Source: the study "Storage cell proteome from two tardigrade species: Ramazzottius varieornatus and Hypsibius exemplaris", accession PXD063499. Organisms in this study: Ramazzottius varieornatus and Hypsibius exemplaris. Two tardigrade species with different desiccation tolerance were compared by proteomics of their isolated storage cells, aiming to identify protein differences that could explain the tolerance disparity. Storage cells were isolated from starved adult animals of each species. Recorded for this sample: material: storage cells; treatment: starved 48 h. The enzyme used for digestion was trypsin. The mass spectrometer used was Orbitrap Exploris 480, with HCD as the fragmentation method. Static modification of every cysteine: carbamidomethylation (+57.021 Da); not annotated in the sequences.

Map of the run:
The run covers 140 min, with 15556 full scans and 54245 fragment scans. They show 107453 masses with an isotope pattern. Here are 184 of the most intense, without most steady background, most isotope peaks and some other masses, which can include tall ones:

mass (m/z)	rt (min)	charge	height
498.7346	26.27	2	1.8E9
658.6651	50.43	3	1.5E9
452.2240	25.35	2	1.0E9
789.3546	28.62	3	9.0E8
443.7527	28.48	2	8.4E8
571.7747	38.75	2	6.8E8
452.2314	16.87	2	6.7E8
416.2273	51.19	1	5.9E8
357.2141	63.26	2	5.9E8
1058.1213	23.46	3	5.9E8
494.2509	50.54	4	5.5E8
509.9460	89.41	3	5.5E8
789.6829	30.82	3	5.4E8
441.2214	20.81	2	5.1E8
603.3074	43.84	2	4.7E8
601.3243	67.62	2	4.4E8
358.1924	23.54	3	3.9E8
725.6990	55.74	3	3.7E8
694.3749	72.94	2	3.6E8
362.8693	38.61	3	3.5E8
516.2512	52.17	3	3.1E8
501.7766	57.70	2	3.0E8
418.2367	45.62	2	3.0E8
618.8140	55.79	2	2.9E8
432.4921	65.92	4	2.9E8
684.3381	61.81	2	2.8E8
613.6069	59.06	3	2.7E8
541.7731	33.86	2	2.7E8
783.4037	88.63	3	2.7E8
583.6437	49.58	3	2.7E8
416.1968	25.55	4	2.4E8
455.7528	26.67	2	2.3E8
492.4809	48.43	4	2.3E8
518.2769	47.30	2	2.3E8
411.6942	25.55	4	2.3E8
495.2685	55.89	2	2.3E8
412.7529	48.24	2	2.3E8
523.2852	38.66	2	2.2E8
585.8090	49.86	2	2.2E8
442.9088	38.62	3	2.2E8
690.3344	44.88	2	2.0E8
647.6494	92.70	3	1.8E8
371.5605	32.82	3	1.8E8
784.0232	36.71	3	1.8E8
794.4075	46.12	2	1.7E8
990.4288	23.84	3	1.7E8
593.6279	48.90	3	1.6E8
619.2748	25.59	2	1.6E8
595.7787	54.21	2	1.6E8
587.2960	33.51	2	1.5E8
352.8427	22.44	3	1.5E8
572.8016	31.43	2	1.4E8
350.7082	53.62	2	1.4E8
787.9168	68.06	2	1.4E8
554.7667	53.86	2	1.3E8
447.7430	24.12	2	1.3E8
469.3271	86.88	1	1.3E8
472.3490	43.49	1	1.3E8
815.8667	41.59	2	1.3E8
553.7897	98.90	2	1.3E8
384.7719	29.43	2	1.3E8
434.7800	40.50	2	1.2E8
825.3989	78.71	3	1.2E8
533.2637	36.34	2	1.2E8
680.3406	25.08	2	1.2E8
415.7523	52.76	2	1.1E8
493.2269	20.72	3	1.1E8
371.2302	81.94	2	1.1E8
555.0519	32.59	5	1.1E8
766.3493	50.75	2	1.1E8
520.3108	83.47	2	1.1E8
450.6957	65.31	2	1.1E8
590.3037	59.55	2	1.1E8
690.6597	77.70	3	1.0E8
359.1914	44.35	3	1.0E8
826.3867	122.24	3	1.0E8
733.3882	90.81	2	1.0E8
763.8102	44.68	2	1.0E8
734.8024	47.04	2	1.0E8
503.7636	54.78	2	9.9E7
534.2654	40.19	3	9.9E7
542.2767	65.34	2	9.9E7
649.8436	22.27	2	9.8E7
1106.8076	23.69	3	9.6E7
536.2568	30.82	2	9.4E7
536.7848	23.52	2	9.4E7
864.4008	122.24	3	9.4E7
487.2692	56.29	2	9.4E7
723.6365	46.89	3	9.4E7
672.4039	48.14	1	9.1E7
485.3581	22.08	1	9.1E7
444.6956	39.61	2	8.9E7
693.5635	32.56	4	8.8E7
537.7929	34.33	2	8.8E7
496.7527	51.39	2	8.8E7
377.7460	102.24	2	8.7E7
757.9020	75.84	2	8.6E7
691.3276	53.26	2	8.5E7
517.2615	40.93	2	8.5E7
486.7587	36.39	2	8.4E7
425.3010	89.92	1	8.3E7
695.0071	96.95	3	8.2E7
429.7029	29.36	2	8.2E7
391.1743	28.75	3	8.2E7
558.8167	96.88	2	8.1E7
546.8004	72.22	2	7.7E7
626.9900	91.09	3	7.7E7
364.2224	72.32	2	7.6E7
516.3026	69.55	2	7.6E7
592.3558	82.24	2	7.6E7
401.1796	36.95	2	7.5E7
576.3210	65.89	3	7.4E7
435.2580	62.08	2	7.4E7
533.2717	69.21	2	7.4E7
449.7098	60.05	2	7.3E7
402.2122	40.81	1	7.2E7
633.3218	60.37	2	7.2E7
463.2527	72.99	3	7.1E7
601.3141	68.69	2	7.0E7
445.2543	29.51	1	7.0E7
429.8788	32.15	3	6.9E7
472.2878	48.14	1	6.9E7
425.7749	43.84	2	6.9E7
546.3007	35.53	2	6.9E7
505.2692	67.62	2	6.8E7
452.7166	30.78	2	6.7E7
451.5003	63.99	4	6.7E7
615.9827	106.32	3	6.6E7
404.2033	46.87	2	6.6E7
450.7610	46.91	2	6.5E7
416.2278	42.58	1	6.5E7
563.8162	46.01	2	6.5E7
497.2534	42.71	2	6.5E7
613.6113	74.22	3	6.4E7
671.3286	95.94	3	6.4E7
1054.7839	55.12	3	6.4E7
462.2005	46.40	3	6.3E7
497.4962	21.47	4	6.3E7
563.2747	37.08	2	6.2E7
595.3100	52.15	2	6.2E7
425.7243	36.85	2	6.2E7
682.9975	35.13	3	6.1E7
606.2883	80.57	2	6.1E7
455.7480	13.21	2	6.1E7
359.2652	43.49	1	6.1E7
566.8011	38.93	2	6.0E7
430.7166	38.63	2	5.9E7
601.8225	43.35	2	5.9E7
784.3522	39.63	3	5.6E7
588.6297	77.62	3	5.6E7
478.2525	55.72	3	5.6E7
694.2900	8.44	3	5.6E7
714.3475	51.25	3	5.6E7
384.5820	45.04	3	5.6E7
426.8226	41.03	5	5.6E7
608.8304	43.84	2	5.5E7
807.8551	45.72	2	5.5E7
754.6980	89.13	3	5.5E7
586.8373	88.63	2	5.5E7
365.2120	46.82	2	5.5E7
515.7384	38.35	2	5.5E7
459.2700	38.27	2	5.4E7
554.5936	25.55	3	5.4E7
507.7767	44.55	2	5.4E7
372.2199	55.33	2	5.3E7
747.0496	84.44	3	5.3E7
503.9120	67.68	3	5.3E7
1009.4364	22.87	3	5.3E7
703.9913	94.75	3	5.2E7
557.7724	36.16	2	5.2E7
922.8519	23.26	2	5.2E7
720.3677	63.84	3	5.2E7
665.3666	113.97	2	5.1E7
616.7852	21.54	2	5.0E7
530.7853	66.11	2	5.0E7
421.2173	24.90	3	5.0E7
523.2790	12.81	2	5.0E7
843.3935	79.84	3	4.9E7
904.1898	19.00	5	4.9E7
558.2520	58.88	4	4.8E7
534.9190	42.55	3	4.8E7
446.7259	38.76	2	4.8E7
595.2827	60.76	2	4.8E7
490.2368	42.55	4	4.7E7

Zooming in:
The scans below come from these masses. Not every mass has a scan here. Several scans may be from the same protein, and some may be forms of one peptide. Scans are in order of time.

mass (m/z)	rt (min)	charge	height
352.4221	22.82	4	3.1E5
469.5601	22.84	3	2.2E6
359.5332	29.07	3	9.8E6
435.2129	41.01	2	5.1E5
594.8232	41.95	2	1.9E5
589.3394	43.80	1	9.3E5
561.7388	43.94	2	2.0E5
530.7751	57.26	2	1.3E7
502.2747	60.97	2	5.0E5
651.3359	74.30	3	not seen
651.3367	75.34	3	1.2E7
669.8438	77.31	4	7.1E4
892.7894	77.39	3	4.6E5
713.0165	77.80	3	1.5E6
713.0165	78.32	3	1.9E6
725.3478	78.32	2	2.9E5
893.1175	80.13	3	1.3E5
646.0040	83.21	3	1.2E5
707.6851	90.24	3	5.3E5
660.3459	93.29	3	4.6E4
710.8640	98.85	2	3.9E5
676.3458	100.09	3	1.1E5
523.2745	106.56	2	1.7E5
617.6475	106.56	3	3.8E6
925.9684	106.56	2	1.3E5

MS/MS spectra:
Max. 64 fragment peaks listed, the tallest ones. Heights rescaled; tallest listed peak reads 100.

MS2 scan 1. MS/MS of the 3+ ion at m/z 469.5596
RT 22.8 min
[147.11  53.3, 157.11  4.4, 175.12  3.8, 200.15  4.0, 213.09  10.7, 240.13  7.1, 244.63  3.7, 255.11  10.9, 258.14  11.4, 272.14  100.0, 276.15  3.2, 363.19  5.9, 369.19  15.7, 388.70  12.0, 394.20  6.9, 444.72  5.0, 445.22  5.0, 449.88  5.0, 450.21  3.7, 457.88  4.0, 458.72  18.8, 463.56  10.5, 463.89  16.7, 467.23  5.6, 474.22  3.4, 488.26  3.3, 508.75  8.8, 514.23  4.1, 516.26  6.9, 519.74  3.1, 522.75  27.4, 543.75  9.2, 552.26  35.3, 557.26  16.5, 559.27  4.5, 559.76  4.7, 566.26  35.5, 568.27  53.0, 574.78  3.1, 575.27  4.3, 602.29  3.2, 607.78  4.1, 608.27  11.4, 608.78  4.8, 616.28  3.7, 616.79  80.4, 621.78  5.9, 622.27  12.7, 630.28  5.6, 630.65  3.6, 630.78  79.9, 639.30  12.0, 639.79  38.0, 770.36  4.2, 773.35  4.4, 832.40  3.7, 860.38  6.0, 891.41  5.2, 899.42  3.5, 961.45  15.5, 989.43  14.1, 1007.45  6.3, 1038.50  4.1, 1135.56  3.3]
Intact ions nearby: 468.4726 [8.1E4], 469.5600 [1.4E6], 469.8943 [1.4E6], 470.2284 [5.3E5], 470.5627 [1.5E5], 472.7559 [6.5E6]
Top candidate: RDPFDREQSEK
How sure: 99%
Close rivals: n/a
From: Vitellogenin (RvY_01318-1, A0A1D1UN12)
Annotation: 147.11 [y1]; 213.09 [DP internal]; 255.11 [b2-17]; 258.14 [y2-18]; 272.14 [b2]; 276.15 [y2]; 363.19 [y3]; 369.19 [b3]; 388.70 [y6(2+)]; 394.20 [b6(2+)]; 450.21 [b7-17(2+)]; 458.72 [b7(2+)]; 463.56 [precursor-18(3+)]; 463.89 [precursor-17(3+)]; 474.22 [y4-17]; 488.26 [a4]; 514.23 [b8-17(2+)]; 516.26 [b4]; 519.74 [y8(2+)]; 522.75 [b8(2+)]; 557.26 [b9-18(2+)]; 559.27 [y9-18(2+)]; 559.76 [y9-17(2+)]; 566.26 [b9(2+)]; 568.27 [y9(2+)]; 616.79 [y10-18(2+)]; 621.78 [b10-18(2+)]; 622.27 [b10-17(2+)]; 630.78 [b10(2+)]; 770.36 [b6-17]; 891.41 [y7]

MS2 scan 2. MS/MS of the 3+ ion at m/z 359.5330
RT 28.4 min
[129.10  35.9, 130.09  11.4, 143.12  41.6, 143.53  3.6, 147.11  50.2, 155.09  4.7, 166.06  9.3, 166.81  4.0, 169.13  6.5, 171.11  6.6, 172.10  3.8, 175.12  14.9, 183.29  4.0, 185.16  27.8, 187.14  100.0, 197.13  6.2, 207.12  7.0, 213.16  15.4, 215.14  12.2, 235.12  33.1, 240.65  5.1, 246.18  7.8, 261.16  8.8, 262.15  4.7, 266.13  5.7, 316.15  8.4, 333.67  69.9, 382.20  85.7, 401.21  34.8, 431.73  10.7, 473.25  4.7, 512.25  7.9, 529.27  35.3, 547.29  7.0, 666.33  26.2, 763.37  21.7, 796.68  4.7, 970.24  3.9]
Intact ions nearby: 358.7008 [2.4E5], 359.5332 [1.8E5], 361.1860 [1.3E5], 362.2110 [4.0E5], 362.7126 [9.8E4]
Top candidate: TLVPHQPER
How sure: 99%
Close rivals: n/a
From: Vitellogenin (RvY_01318-1, A0A1D1UN12)
Annotation: 175.12 [y1]; 185.16 [LV-28 internal]; 187.14 [a2]; 197.13 [b2-18]; 207.12 [PH-28 internal]; 213.16 [LV internal]; 215.14 [b2]; 235.12 [PH internal]; 266.13 [HQ internal]; 333.67 [y5(2+)]; 382.20 [y6(2+)]; 401.21 [y3]; 431.73 [y7(2+)]; 512.25 [y4-17]; 529.27 [y4]; 666.33 [y5]

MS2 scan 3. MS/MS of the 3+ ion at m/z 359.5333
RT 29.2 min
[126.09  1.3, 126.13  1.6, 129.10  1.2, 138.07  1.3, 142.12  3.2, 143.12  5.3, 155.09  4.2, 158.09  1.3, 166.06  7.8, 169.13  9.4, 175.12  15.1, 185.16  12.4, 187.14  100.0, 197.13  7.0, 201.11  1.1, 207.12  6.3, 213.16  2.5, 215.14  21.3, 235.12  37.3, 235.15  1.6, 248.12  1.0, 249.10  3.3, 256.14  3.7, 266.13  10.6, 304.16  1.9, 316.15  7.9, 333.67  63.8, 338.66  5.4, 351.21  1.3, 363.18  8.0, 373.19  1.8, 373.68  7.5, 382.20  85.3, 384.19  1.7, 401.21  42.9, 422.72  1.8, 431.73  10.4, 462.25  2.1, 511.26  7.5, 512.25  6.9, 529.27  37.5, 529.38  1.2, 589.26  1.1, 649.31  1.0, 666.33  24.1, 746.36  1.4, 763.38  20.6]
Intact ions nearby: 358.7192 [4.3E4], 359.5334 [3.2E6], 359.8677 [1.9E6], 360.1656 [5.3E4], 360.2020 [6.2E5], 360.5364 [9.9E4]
The same precursor as scan 2. Shared peaks include that scan's b2, y1, y3, y4, y5, y5(2+), y6(2+) and y7(2+).
Top candidate: TLVPHQPER
How sure: 99%
Close rivals: n/a
From: Vitellogenin (RvY_01318-1, A0A1D1UN12)
Annotation: 158.09 [y1-17]; 175.12 [y1]; 185.16 [LV-28 internal]; 187.14 [a2]; 197.13 [b2-18]; 201.11 [y3(2+)]; 207.12 [PH-28 internal]; 213.16 [LV internal]; 215.14 [b2]; 235.12 [PH internal]; 256.14 [y4-18(2+)]; 266.13 [HQ internal]; 304.16 [y2]; 333.67 [y5(2+)]; 363.18 [PHQ internal]; 373.19 [y6-18(2+)]; 373.68 [y6-17(2+)]; 382.20 [y6(2+)]; 384.19 [y3-17]; 401.21 [y3]; 422.72 [y7-18(2+)]; 431.73 [y7(2+)]; 462.25 [VPHQ internal]; 511.26 [y4-18]; 512.25 [y4-17]; 529.27 [y4]; 649.31 [y5-17]; 666.33 [y5]; 746.36 [y6-17]; 763.38 [y6]

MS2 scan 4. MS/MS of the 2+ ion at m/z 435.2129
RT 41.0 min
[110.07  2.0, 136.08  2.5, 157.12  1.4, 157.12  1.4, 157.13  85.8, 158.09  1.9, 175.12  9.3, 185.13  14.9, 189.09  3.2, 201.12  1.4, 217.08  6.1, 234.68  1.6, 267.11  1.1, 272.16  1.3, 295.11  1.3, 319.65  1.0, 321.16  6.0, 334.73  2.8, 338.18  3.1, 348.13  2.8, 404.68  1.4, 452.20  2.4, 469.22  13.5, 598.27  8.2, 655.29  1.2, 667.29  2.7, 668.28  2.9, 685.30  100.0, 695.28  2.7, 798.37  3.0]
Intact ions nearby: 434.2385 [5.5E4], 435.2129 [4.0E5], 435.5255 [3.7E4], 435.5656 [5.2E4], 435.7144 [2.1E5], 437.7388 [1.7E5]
Top candidate: AISEMYR
How sure: 99%
Close rivals: n/a
From: Vitellogenin (RvY_01318-1, A0A1D1UN12)
Annotation: 136.08 [imm Y]; 157.13 [a2]; 158.09 [y1-17]; 175.12 [y1]; 185.13 [b2]; 189.09 [SE-28 internal]; 201.12 [IS internal]; 217.08 [SE internal]; 267.11 [MY-28 internal]; 272.16 [b3]; 295.11 [MY internal]; 321.16 [y2-17]; 338.18 [y2]; 469.22 [y3]; 598.27 [y4]; 667.29 [y5-18]; 685.30 [y5]; 798.37 [y6]

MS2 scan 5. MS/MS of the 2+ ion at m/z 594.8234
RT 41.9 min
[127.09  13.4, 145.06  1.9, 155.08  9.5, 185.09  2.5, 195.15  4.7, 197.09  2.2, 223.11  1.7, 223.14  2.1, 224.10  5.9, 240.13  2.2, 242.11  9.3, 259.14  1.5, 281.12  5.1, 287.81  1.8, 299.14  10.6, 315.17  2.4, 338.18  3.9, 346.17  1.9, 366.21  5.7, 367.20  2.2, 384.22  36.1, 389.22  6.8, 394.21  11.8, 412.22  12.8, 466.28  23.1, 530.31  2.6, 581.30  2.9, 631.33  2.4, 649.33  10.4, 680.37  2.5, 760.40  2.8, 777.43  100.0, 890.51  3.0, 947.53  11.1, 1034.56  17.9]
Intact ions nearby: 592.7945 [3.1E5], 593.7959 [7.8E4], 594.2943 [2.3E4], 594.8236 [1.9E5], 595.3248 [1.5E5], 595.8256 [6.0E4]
Top candidate: GPSGLPVDYRK
How sure: 99%
Close rivals: n/a
From: Vitellogenin (RvY_01318-1, A0A1D1UN12)
Annotation: 127.09 [a2]; 145.06 [SG internal]; 155.08 [b2]; 185.09 [PS internal]; 224.10 [b3-18]; 242.11 [b3]; 281.12 [b4-18]; 299.14 [b4]; 384.22 [a5]; 389.22 [y6(2+)]; 394.21 [b5-18]; 412.22 [b5]; 466.28 [y3]; 581.30 [y4]; 680.37 [y5]; 760.40 [y6-17]; 777.43 [y6]; 890.51 [y7]; 947.53 [y8]; 1034.56 [y9]

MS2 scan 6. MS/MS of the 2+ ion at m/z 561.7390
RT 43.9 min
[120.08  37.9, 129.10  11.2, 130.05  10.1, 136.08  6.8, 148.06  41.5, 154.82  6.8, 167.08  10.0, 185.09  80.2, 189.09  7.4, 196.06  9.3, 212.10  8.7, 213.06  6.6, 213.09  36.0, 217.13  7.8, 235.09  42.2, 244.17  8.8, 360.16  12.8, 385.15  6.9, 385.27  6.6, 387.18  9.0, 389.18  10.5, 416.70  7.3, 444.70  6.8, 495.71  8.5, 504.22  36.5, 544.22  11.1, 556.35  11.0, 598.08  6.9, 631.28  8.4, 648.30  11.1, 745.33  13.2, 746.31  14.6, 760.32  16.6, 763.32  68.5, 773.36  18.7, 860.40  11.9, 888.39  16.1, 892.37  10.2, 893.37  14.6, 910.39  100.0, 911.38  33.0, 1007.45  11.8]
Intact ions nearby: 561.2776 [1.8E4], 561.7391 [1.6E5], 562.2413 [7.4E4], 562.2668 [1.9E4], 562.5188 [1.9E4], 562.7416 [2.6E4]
Top candidate: DPFDREQSE
How sure: 99%
Close rivals: n/a
From: Vitellogenin (RvY_01318-1, A0A1D1UN12)
Annotation: 120.08 [imm F]; 130.05 [y1-18]; 148.06 [y1]; 185.09 [a2]; 213.09 [b2]; 235.09 [y2]; 360.16 [b3]; 444.70 [b7(2+)]; 495.71 [y8-17(2+)]; 504.22 [y8(2+)]; 631.28 [b5]; 648.30 [y5]; 760.32 [b6]; 763.32 [y6]; 773.36 [PFDREQ internal]; 888.39 [b7]; 892.37 [y7-18]; 893.37 [y7-17]; 910.39 [y7]; 1007.45 [y8]

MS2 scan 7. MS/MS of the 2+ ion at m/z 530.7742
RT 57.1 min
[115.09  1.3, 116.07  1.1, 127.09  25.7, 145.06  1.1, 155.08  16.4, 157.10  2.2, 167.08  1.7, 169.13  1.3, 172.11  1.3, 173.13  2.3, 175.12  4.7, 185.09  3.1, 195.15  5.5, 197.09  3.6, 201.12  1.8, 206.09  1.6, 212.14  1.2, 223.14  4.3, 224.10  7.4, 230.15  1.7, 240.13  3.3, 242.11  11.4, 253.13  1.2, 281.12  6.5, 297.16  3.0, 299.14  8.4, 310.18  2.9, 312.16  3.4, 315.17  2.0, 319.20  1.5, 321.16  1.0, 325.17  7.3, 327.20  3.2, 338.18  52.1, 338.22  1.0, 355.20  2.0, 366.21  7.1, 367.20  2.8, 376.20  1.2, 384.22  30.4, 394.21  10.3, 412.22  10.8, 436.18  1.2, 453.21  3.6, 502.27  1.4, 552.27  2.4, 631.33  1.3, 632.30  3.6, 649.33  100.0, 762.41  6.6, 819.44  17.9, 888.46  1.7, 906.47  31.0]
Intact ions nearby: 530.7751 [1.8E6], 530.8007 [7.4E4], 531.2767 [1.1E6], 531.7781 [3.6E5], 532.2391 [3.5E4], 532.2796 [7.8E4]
Relative to scan 5, this peptide measures about 128.10 Da lighter. Shared peaks include scan 5's b2, b3, b4 and b5. Shifted by that mass, divided by the ion's charge: that scan's y3 to 338.18 (y2 here), y4 to 453.21 (y3 here), y5 to 552.27 (y4 here), y6 to 649.33 (y5 here), y6(2+) to 325.17 (y5(2+) here).
Top candidate: GPSGLPVDYR
How sure: 99%
Close rivals: n/a
From: Vitellogenin (RvY_01318-1, A0A1D1UN12)
Annotation: 127.09 [a2]; 145.06 [SG internal]; 155.08 [b2]; 157.10 [PS-28 internal]; 167.08 [PS-18 internal]; 175.12 [y1]; 185.09 [PS internal]; 224.10 [b3-18]; 242.11 [b3]; 281.12 [b4-18]; 299.14 [b4]; 312.16 [PVD internal]; 321.16 [y2-17]; 325.17 [y5(2+)]; 338.18 [y2]; 355.20 [PSGL internal]; 384.22 [a5]; 394.21 [b5-18]; 412.22 [b5]; 436.18 [y3-17]; 453.21 [y3]; 502.27 [y9(2+)]; 552.27 [y4]; 632.30 [y5-17]; 649.33 [y5]; 762.41 [y6]; 819.44 [y7]; 888.46 [y8-18]; 906.47 [y8]

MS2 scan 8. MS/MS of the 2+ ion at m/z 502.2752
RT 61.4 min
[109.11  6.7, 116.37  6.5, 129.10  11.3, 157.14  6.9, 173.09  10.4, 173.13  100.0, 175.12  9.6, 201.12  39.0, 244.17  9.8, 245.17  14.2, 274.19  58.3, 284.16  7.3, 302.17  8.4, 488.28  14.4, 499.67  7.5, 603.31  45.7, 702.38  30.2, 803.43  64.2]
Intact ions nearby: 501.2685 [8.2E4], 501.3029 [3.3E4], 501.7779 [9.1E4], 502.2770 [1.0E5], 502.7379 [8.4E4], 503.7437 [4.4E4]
Top candidate: SLTVDVDVR
How sure: 99%
Close rivals: n/a
From: Vitellogenin (RvY_01318-1, A0A1D1UN12)
Annotation: 173.13 [a2]; 175.12 [y1]; 201.12 [b2]; 274.19 [y2]; 284.16 [b3-18]; 302.17 [b3]; 488.28 [y4]; 603.31 [y5]; 702.38 [y6]; 803.43 [y7]

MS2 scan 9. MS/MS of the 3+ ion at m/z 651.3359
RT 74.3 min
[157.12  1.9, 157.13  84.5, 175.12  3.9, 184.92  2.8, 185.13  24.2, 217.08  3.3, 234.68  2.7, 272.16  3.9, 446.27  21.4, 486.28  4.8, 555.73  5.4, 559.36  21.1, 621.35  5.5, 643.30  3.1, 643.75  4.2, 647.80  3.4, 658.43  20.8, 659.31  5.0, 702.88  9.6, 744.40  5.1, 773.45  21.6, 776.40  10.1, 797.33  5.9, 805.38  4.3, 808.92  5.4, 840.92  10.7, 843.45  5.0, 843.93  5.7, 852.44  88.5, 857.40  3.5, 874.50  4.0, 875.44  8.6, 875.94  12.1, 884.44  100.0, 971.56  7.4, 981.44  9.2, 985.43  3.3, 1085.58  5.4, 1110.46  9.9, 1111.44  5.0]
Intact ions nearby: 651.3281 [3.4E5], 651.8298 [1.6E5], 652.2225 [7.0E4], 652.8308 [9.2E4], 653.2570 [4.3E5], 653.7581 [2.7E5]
Relative to scan 4, the neutral mass is about 1082.57 Da heavier. Recurring here: scan 4's b2, b3 and y1.
Top candidate: AISEM[+15.9949]YRNPTDVIGLTR
How sure: 99%
Close rivals: n/a
From: Vitellogenin (RvY_01318-1, A0A1D1UN12)
Annotation: 157.13 [a2]; 175.12 [y1]; 185.13 [b2]; 217.08 [SE internal]; 272.16 [b3]; 446.27 [y4]; 486.28 [y9(2+)]; 559.36 [y5]; 621.35 [y11(2+)]; 647.80 [b11(2+)]; 658.43 [y6]; 702.88 [y12(2+)]; 744.40 [y13-64(2+)]; 773.45 [y7]; 776.40 [y13(2+)]; 808.92 [y14-64(2+)]; 840.92 [y14(2+)]; 852.44 [y15-64(2+)]; 874.50 [y8]; 875.44 [y15-18(2+)]; 875.94 [y15-17(2+)]; 884.44 [y15(2+)]; 971.56 [y9]; 981.44 [b8]; 1085.58 [y10]

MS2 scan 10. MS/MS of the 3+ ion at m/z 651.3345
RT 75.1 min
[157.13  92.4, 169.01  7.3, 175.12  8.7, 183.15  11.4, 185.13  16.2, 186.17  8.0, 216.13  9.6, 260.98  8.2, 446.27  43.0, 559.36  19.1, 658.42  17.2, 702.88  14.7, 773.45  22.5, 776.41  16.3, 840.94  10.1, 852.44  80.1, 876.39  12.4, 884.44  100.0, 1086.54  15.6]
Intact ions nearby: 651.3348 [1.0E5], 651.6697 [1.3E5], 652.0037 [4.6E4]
Same precursor as scan 9. Shared peaks include scan 9's y1, y4, y5, y6, y7, y12(2+), y13(2+) and y15(2+).
Top candidate: AISEM[+15.9949]YRNPTDVIGLTR
How sure: 99%
Close rivals: n/a
From: Vitellogenin (RvY_01318-1, A0A1D1UN12)
Annotation: 157.13 [a2]; 175.12 [y1]; 185.13 [b2]; 446.27 [y4]; 559.36 [y5]; 658.42 [y6]; 702.88 [y12(2+)]; 773.45 [y7]; 776.41 [y13(2+)]; 852.44 [y15-64(2+)]; 884.44 [y15(2+)]

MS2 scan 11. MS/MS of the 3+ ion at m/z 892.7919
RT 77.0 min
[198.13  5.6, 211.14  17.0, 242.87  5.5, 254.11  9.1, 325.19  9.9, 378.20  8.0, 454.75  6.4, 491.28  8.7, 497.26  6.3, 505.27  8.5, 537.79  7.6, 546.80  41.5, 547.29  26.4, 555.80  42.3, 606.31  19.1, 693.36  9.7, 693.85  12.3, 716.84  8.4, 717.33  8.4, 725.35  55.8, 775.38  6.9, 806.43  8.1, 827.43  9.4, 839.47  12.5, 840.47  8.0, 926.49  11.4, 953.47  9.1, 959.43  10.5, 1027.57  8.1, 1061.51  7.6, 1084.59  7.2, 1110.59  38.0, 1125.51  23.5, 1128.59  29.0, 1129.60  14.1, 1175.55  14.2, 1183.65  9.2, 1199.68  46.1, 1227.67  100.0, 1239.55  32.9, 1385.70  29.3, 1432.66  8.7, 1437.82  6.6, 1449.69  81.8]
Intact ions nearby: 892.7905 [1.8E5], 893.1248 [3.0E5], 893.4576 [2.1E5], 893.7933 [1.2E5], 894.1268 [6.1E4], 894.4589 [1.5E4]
Top candidate: VGGGIRGEISTTVPINGDM[+15.9949]TVDLSSGK
How sure: 90%
Close rivals: n/a
From: Vitellogenin (RvY_01318-1, A0A1D1UN12)
Annotation: 211.14 [PI internal]; 325.19 [PIN internal]; 378.20 [y4]; 454.75 [b10-18(2+)]; 491.28 [y5]; 505.27 [b11-18(2+)]; 555.80 [b12-18(2+)]; 606.31 [y6]; 716.84 [y14-17(2+)]; 725.35 [y14(2+)]; 806.43 [y8]; 839.47 [b9]; 926.49 [b10]; 953.47 [y9]; 1027.57 [b11]; 1061.51 [y11-64]; 1110.59 [b12-18]; 1125.51 [y11]; 1128.59 [b12]; 1175.55 [y12-64]; 1199.68 [a13]; 1227.67 [b13]; 1239.55 [y12]; 1385.70 [y14-64]; 1432.66 [y14-17]; 1437.82 [b15]; 1449.69 [y14]

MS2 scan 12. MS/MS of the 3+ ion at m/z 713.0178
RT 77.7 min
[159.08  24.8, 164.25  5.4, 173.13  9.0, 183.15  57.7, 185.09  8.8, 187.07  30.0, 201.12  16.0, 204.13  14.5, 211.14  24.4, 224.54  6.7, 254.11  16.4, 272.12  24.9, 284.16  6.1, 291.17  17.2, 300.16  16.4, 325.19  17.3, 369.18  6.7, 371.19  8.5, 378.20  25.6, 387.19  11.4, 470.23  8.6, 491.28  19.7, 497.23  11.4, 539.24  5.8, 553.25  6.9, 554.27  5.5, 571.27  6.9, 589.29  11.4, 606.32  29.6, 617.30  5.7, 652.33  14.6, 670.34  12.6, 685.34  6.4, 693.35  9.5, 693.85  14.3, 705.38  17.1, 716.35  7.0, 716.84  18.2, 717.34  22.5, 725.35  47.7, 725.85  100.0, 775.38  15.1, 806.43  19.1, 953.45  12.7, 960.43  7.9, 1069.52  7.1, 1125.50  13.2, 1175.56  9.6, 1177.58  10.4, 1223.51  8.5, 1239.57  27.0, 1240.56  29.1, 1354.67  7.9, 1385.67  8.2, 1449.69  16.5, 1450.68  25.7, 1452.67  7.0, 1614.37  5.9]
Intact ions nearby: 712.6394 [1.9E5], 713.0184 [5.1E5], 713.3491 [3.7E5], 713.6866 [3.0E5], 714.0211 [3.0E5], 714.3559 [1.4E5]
Against scan 11, this peptide measures about 539.32 Da lighter. The peaks in common include scan 11's y5, y6, y8, y9, y11, y12, y14 and y14(2+). Moved by the same mass: scan 11's b9 to 300.16 (b3 here).
Top candidate: GEISTTVPINGDM[+15.9949]TVDLSSGK
How sure: 99%
Close rivals: n/a
From: Vitellogenin (RvY_01318-1, A0A1D1UN12)
Annotation: 159.08 [a2]; 173.13 [IS-28 internal]; 183.15 [PI-28 internal]; 187.07 [b2]; 201.12 [IS internal]; 204.13 [y2]; 211.14 [PI internal]; 291.17 [y3]; 300.16 [b3]; 325.19 [PIN internal]; 369.18 [b4-18]; 378.20 [y4]; 387.19 [b4]; 470.23 [b5-18]; 491.28 [y5]; 497.23 [PINGD internal]; 571.27 [b6-18]; 589.29 [b6]; 606.32 [y6]; 670.34 [b7-18]; 693.35 [y14-64(2+)]; 693.85 [y14-64(2+) isotope]; 705.38 [y7]; 716.35 [y14-18(2+)]; 716.84 [y14-17(2+)]; 717.34 [y14-17(2+) isotope]; 725.35 [y14(2+)]; 806.43 [y8]; 953.45 [y9]; 1125.50 [y11]; 1175.56 [y12-64]; 1239.57 [y12]; 1449.69 [y14]; 1450.68 [y14 isotope]

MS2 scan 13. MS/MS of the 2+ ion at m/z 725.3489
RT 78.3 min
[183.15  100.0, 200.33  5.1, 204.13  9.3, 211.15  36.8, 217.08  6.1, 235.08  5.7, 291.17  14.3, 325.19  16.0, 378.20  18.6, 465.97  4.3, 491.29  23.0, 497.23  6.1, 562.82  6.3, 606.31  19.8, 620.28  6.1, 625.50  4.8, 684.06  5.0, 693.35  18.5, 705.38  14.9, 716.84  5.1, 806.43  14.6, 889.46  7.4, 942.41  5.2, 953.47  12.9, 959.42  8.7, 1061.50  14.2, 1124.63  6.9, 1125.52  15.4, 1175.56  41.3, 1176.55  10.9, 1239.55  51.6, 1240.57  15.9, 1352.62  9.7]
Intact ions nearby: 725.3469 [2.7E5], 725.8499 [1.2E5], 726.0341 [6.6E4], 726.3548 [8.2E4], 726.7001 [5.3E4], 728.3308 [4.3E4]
Relative to scan 12, this peptide measures about 687.35 Da lighter. Recurring here: scan 12's y4, y5, y6, y7, y8, y9, y11 and y12.
Top candidate: PINGDM[+15.9949]TVDLSSGK
How sure: 99%
Close rivals: n/a
From: Vitellogenin (RvY_01318-1, A0A1D1UN12)
Annotation: 183.15 [a2]; 204.13 [y2]; 211.15 [b2]; 291.17 [y3]; 325.19 [b3]; 378.20 [y4]; 491.29 [y5]; 497.23 [b5]; 606.31 [y6]; 620.28 [y12(2+)]; 693.35 [precursor-64(2+)]; 705.38 [y7]; 716.84 [precursor-17(2+)]; 806.43 [y8]; 889.46 [y9-64]; 953.47 [y9]; 959.42 [b9]; 1125.52 [y11]; 1175.56 [y12-64]; 1239.55 [y12]; 1352.62 [y13]

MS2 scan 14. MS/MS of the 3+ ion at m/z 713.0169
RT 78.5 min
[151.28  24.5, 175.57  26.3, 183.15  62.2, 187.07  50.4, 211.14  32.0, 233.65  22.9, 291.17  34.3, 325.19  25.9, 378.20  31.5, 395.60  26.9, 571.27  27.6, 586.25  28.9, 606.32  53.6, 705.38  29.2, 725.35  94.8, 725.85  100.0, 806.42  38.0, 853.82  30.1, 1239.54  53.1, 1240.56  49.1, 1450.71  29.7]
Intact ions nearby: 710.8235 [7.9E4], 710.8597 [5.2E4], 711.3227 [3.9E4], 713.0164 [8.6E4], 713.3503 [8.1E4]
The same precursor as scan 12. Shared peaks include scan 12's b2, y3, y4, y6, y7, y8, y12 and y14(2+).
Top candidate: GEISTTVPINGDM[+15.9949]TVDLSSGK
How sure: 90%
Close rivals: n/a
From: Vitellogenin (RvY_01318-1, A0A1D1UN12)
Annotation: 183.15 [PI-28 internal]; 187.07 [b2]; 211.14 [PI internal]; 291.17 [y3]; 325.19 [PIN internal]; 378.20 [y4]; 571.27 [b6-18]; 606.32 [y6]; 705.38 [y7]; 725.35 [y14(2+)]; 725.85 [y14(2+) isotope]; 806.42 [y8]; 1239.54 [y12]

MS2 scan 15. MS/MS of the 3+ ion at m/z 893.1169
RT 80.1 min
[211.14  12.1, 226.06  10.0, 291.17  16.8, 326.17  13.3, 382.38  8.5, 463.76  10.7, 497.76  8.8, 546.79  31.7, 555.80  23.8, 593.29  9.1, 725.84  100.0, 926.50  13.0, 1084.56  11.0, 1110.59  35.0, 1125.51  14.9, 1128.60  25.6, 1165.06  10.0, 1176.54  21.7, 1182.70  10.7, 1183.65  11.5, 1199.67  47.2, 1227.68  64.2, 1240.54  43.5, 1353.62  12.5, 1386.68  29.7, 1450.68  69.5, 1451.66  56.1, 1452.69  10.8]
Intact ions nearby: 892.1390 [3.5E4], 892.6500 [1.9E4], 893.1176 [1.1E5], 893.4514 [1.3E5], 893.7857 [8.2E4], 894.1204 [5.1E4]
Relative to scan 11, the neutral mass is about 0.97 Da heavier. Recurring here: that scan's b10, b12, b13 and y11. Shifted by that mass, divided by the ion's charge: scan 11's y12 to 1240.54, y14 to 1450.68, y14(2+) to 725.84.
Top candidate: VGGGIRGEISTTVPIN[+0.9840]GDM[+15.9949]TVDLSSGK
How sure: 90%
Close rivals: n/a
From: Vitellogenin (RvY_01318-1, A0A1D1UN12)
Annotation: 211.14 [PI internal]; 291.17 [y3]; 326.17 [PIN[+0.9840] internal]; 463.76 [b10(2+)]; 555.80 [b12-18(2+)]; 725.84 [y14(2+)]; 926.50 [b10]; 1110.59 [b12-18]; 1125.51 [y11]; 1128.60 [b12]; 1176.54 [y12-64]; 1199.67 [a13]; 1227.68 [b13]; 1240.54 [y12]; 1353.62 [y13]; 1386.68 [y14-64]; 1450.68 [y14]

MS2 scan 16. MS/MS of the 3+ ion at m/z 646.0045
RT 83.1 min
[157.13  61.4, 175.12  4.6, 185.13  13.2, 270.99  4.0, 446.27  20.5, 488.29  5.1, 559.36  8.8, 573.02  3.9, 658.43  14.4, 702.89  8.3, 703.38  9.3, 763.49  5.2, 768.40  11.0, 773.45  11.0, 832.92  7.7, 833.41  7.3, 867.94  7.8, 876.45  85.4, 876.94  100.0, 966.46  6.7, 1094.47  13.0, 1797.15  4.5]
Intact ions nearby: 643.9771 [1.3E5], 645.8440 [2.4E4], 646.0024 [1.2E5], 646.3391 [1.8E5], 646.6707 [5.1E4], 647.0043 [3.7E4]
Relative to scan 10, this peptide measures about 15.99 Da lighter. Shared peaks include that scan's b2, y1, y4, y5, y6, y7 and y12(2+). Moved by the same mass, divided by the ion's charge: scan 10's y13(2+) to 768.40, y15(2+) to 876.45.
Top candidate: AISEMYRNPTDVIGLTR
How sure: 99%
Close rivals: n/a
From: Vitellogenin (RvY_01318-1, A0A1D1UN12)
Annotation: 157.13 [a2]; 175.12 [y1]; 185.13 [b2]; 446.27 [y4]; 559.36 [y5]; 658.43 [y6]; 702.89 [y12(2+)]; 768.40 [y13(2+)]; 773.45 [y7]; 832.92 [y14(2+)]; 833.41 [b7-18]; 876.45 [y15(2+)]; 876.94 [y15(2+) isotope]

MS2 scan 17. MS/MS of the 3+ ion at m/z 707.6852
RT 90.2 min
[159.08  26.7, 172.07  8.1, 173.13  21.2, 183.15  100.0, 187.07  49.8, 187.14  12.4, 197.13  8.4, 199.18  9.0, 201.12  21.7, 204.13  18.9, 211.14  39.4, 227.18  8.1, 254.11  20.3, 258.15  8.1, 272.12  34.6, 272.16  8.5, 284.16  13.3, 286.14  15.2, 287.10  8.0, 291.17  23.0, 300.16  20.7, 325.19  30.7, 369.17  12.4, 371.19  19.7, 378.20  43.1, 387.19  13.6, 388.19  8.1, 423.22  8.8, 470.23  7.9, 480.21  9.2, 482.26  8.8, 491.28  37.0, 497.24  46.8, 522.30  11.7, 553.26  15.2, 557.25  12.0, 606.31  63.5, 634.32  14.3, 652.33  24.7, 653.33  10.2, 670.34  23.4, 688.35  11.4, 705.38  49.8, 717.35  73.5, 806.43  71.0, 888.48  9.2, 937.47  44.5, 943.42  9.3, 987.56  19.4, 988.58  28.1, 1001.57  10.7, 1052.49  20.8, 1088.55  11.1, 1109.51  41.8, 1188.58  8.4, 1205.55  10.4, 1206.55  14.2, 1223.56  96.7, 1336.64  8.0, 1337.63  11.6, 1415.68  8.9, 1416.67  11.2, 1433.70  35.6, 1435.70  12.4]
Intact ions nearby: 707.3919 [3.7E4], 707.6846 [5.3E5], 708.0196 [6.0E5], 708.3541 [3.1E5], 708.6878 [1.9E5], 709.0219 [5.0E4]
Relative to scan 14, this peptide measures about 16.00 Da lighter. Recurring here: that scan's b2, y3, y4, y6, y7 and y8. Moved by the same mass, divided by the ion's charge: that scan's y12 to 1223.56, y14(2+) to 717.35.
Top candidate: GEISTTVPINGDMTVDLSSGK
How sure: 99%
Close rivals: n/a
From: Vitellogenin (RvY_01318-1, A0A1D1UN12)
Annotation: 159.08 [a2]; 172.07 [NG internal]; 173.13 [IS-28 internal]; 183.15 [PI-28 internal]; 187.07 [b2]; 197.13 [VP internal]; 201.12 [IS internal]; 204.13 [y2]; 211.14 [PI internal]; 272.16 [a3]; 287.10 [NGD internal]; 291.17 [y3]; 300.16 [b3]; 325.19 [PIN internal]; 369.17 [b4-18]; 378.20 [y4]; 387.19 [b4]; 470.23 [b5-18]; 491.28 [y5]; 497.24 [PINGD internal]; 606.31 [y6]; 670.34 [b7-18]; 688.35 [b7]; 705.38 [y7]; 717.35 [y14(2+)]; 806.43 [y8]; 937.47 [y9]; 1052.49 [y10]; 1109.51 [y11]; 1205.55 [y12-18]; 1206.55 [y12-18 isotope]; 1223.56 [y12]; 1336.64 [y13]; 1415.68 [y14-18]; 1416.67 [b14]; 1433.70 [y14]

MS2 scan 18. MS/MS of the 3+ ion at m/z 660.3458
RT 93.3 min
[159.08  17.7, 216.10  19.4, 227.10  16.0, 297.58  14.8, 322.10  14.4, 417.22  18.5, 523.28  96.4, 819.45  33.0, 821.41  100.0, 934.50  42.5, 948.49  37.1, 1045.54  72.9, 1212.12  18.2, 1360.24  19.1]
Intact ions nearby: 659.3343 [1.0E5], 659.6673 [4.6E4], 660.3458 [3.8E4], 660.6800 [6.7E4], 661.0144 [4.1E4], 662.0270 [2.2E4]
Top candidate: KIETSFDLPEDTTELLK
How sure: 90%
Close rivals: n/a
From: Vitellogenin (RvY_01318-1, A0A1D1UN12)
Annotation: 227.10 [PE internal]; 523.28 [y9(2+)]; 819.45 [y7]; 821.41 [b7]; 934.50 [b8]; 948.49 [y8]; 1045.54 [y9]

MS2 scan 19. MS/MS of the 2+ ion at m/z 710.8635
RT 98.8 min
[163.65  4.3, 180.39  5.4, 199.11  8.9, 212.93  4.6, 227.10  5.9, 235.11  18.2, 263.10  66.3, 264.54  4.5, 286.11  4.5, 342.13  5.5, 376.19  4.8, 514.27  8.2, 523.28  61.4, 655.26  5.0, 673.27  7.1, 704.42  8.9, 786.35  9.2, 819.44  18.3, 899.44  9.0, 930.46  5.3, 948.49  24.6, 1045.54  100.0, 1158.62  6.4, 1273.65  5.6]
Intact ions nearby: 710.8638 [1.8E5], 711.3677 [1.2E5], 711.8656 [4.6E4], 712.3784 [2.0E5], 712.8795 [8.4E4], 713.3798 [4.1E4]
Compared with scan 18, this peptide measures about 558.30 Da lighter. The peaks in common include that scan's y7, y8, y9 and y9(2+). Moved by the same mass: that scan's b7 to 263.10 (b2 here), b8 to 376.19 (b3 here).
Top candidate: FDLPEDTTELLK
How sure: 99%
Close rivals: n/a
From: Vitellogenin (RvY_01318-1, A0A1D1UN12)
Annotation: 199.11 [PE-28 internal]; 227.10 [PE internal]; 235.11 [a2]; 263.10 [b2]; 342.13 [PED internal]; 376.19 [b3]; 514.27 [y9-18(2+)]; 523.28 [y9(2+)]; 673.27 [PEDTTE internal]; 704.42 [y6]; 819.44 [y7]; 948.49 [y8]; 1045.54 [y9]; 1158.62 [y10]; 1273.65 [y11]

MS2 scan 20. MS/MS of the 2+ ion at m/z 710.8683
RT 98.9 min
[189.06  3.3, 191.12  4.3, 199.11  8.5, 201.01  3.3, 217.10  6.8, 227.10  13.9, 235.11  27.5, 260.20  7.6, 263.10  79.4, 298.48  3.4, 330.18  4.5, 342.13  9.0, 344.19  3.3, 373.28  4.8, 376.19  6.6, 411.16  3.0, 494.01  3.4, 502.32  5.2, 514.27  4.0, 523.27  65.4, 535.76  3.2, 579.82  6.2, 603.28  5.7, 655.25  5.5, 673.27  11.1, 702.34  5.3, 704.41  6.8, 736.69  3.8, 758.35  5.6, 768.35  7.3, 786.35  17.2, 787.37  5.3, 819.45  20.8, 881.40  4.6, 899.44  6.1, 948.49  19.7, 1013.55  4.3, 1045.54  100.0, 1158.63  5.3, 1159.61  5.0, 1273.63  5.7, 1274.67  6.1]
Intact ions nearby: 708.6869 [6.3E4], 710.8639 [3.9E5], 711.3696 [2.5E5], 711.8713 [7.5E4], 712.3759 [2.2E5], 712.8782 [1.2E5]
The same precursor as scan 19 and at about the same time. The peaks in common include that scan's b2, b3, y6, y7, y8, y9, y9(2+) and y10.
Top candidate: FDLPEDTTELLK
How sure: 90%
Close rivals: n/a
From: Vitellogenin (RvY_01318-1, A0A1D1UN12)
Annotation: 199.11 [PE-28 internal]; 227.10 [PE internal]; 235.11 [a2]; 260.20 [y2]; 263.10 [b2]; 342.13 [PED internal]; 373.28 [y3]; 376.19 [b3]; 502.32 [y4]; 514.27 [y9-18(2+)]; 523.27 [y9(2+)]; 579.82 [y10(2+)]; 673.27 [PEDTTE internal]; 702.34 [precursor-17(2+)]; 704.41 [y6]; 819.45 [y7]; 948.49 [y8]; 1045.54 [y9]; 1158.63 [y10]

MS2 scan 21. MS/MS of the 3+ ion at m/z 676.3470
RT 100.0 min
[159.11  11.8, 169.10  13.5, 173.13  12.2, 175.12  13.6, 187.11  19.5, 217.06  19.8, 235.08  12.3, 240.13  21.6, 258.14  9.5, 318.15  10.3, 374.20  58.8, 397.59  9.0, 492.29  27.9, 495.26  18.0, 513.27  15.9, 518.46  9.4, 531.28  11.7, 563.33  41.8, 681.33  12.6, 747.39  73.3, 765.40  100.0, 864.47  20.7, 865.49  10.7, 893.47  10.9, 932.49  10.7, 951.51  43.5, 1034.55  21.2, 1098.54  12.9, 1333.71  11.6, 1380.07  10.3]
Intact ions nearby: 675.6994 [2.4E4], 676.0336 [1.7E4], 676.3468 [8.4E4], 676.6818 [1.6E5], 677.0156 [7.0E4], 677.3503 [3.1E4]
Top candidate: VSAATTVEGIM[+15.9949]SVW[+15.9949]AGFIR
How sure: 90%
Close rivals: n/a
From: Vitellogenin (RvY_01318-1, A0A1D1UN12)
Annotation: 159.11 [a2]; 169.10 [b2-18]; 175.12 [y1]; 187.11 [b2]; 217.06 [M[+15.9949]S-18 internal]; 235.08 [M[+15.9949]S internal]; 240.13 [b3-18]; 258.14 [b3]; 318.15 [GIM[+15.9949] internal]; 492.29 [y4]; 513.27 [b6-18]; 531.28 [b6]; 563.33 [y5]; 765.40 [y6]; 864.47 [y7]; 951.51 [y8]; 1098.54 [y9]

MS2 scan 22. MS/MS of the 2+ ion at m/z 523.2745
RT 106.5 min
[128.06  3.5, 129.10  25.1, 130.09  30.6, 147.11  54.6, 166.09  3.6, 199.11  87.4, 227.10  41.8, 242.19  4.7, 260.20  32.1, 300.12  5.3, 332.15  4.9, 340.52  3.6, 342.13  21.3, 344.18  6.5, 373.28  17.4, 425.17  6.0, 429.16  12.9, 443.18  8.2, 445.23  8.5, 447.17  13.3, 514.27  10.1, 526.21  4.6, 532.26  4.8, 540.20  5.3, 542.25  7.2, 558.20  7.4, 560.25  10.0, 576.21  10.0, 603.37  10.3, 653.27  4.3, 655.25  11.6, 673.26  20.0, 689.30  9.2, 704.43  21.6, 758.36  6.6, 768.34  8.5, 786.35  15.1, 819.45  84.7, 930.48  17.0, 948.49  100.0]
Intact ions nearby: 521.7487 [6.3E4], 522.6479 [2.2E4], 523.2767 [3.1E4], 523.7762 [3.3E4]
Against scan 19, this peptide measures about 375.18 Da lighter. The peaks in common include that scan's y6, y7 and y8.
Top candidate: PEDTTELLK
How sure: 99%
Close rivals: n/a
From: Vitellogenin (RvY_01318-1, A0A1D1UN12)
Annotation: 129.10 [y1-18]; 130.09 [y1-17]; 147.11 [y1]; 199.11 [a2]; 227.10 [b2]; 242.19 [y2-18]; 260.20 [y2]; 332.15 [TTE internal]; 342.13 [b3]; 344.18 [TEL internal]; 373.28 [y3]; 425.17 [b4-18]; 443.18 [b4]; 445.23 [TTEL internal]; 447.17 [EDTT internal]; 514.27 [precursor-18(2+)]; 526.21 [b5-18]; 603.37 [y5]; 655.25 [b6-18]; 704.43 [y6]; 758.36 [a7]; 768.34 [b7-18]; 786.35 [b7]; 819.45 [y7]; 930.48 [y8-18]; 948.49 [y8]

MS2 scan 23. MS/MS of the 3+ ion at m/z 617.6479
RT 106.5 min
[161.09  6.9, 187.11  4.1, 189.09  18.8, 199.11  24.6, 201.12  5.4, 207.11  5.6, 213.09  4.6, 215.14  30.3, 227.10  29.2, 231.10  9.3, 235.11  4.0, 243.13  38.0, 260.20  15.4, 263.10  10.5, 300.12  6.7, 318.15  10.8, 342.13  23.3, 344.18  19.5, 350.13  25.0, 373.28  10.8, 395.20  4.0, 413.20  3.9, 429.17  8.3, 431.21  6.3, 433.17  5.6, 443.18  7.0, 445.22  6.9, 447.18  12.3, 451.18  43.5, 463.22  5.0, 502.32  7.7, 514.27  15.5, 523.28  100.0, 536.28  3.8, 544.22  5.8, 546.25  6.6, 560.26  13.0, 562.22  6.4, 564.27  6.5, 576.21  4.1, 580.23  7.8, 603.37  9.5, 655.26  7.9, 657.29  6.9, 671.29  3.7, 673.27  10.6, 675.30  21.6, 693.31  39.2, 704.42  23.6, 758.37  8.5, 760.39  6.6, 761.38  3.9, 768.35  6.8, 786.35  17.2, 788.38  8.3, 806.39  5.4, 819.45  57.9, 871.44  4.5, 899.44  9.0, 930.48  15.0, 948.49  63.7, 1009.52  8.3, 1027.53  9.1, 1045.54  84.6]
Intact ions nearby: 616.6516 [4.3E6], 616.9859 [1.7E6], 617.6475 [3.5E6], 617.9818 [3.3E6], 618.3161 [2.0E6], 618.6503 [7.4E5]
Relative to scan 18, this peptide measures about 128.09 Da lighter. Shared peaks include that scan's y7, y8, y9 and y9(2+). Moved by the same mass: that scan's b7 to 693.31 (b6 here), b8 to 806.39 (b7 here).
Top candidate: IETSFDLPEDTTELLK
How sure: 99%
Close rivals: n/a
From: Vitellogenin (RvY_01318-1, A0A1D1UN12)
Annotation: 161.09 [TS-28 internal]; 189.09 [TS internal]; 199.11 [PE-28 internal]; 207.11 [SF-28 internal]; 213.09 [ET-18 internal]; 215.14 [a2]; 227.10 [PE internal]; 231.10 [ET internal]; 235.11 [SF internal]; 243.13 [b2]; 260.20 [y2]; 263.10 [FD internal]; 342.13 [PED internal]; 344.18 [b3]; 350.13 [SFD internal]; 373.28 [y3]; 413.20 [b4-18]; 431.21 [b4]; 443.18 [PEDT internal]; 451.18 [TSFD internal]; 463.22 [SFDL internal]; 502.32 [y4]; 514.27 [y9-18(2+)]; 523.28 [y9(2+)]; 603.37 [y5]; 673.27 [PEDTTE internal]; 675.30 [b6-18]; 693.31 [b6]; 704.42 [y6]; 788.38 [b7-18]; 806.39 [b7]; 819.45 [y7]; 930.48 [y8-18]; 948.49 [y8]; 1027.53 [y9-18]; 1045.54 [y9]

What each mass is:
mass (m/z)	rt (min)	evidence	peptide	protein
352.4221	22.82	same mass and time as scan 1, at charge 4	RDPFDREQSEK	Vitellogenin (A0A1D1UN12)
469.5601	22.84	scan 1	RDPFDREQSEK	Vitellogenin (A0A1D1UN12)
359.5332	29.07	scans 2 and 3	TLVPHQPER	Vitellogenin (A0A1D1UN12)
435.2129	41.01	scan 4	AISEMYR	Vitellogenin (A0A1D1UN12)
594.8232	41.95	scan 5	GPSGLPVDYRK	Vitellogenin (A0A1D1UN12)
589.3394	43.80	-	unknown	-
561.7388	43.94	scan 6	DPFDREQSE	Vitellogenin (A0A1D1UN12)
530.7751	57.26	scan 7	GPSGLPVDYR	Vitellogenin (A0A1D1UN12)
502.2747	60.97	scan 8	SLTVDVDVR	Vitellogenin (A0A1D1UN12)
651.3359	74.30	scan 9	AISEM[+15.9949]YRNPTDVIGLTR	Vitellogenin (A0A1D1UN12)
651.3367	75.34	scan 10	AISEM[+15.9949]YRNPTDVIGLTR	Vitellogenin (A0A1D1UN12)
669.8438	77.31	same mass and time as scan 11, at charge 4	VGGGIRGEISTTVPINGDM[+15.9949]TVDLSSGK	Vitellogenin (A0A1D1UN12)
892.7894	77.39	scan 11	VGGGIRGEISTTVPINGDM[+15.9949]TVDLSSGK	Vitellogenin (A0A1D1UN12)
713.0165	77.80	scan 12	GEISTTVPINGDM[+15.9949]TVDLSSGK	Vitellogenin (A0A1D1UN12)
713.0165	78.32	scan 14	GEISTTVPINGDM[+15.9949]TVDLSSGK	Vitellogenin (A0A1D1UN12)
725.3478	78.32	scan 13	PINGDM[+15.9949]TVDLSSGK	Vitellogenin (A0A1D1UN12)
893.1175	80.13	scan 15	VGGGIRGEISTTVPIN[+0.9840]GDM[+15.9949]TVDLSSGK	Vitellogenin (A0A1D1UN12)
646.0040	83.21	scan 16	AISEMYRNPTDVIGLTR	Vitellogenin (A0A1D1UN12)
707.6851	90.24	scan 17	GEISTTVPINGDMTVDLSSGK	Vitellogenin (A0A1D1UN12)
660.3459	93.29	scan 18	KIETSFDLPEDTTELLK	Vitellogenin (A0A1D1UN12)
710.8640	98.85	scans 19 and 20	FDLPEDTTELLK	Vitellogenin (A0A1D1UN12)
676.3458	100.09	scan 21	VSAATTVEGIM[+15.9949]SVW[+15.9949]AGFIR	Vitellogenin (A0A1D1UN12)
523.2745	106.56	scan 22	PEDTTELLK	Vitellogenin (A0A1D1UN12)
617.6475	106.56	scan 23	IETSFDLPEDTTELLK	Vitellogenin (A0A1D1UN12)
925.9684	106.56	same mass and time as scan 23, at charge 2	IETSFDLPEDTTELLK	Vitellogenin (A0A1D1UN12)

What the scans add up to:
- Scans 1, 2, 3, 4, 5, 6, 7, 8, 9, 10, 11, 12, 13, 14, 15, 16, 17, 18, 19, 20, 21, 22 and 23: 16 peptides of Vitellogenin (RvY_01318-1, A0A1D1UN12). These scans cover residues 897-924, 979-1049 and 1064-1083 of its 1860 residues.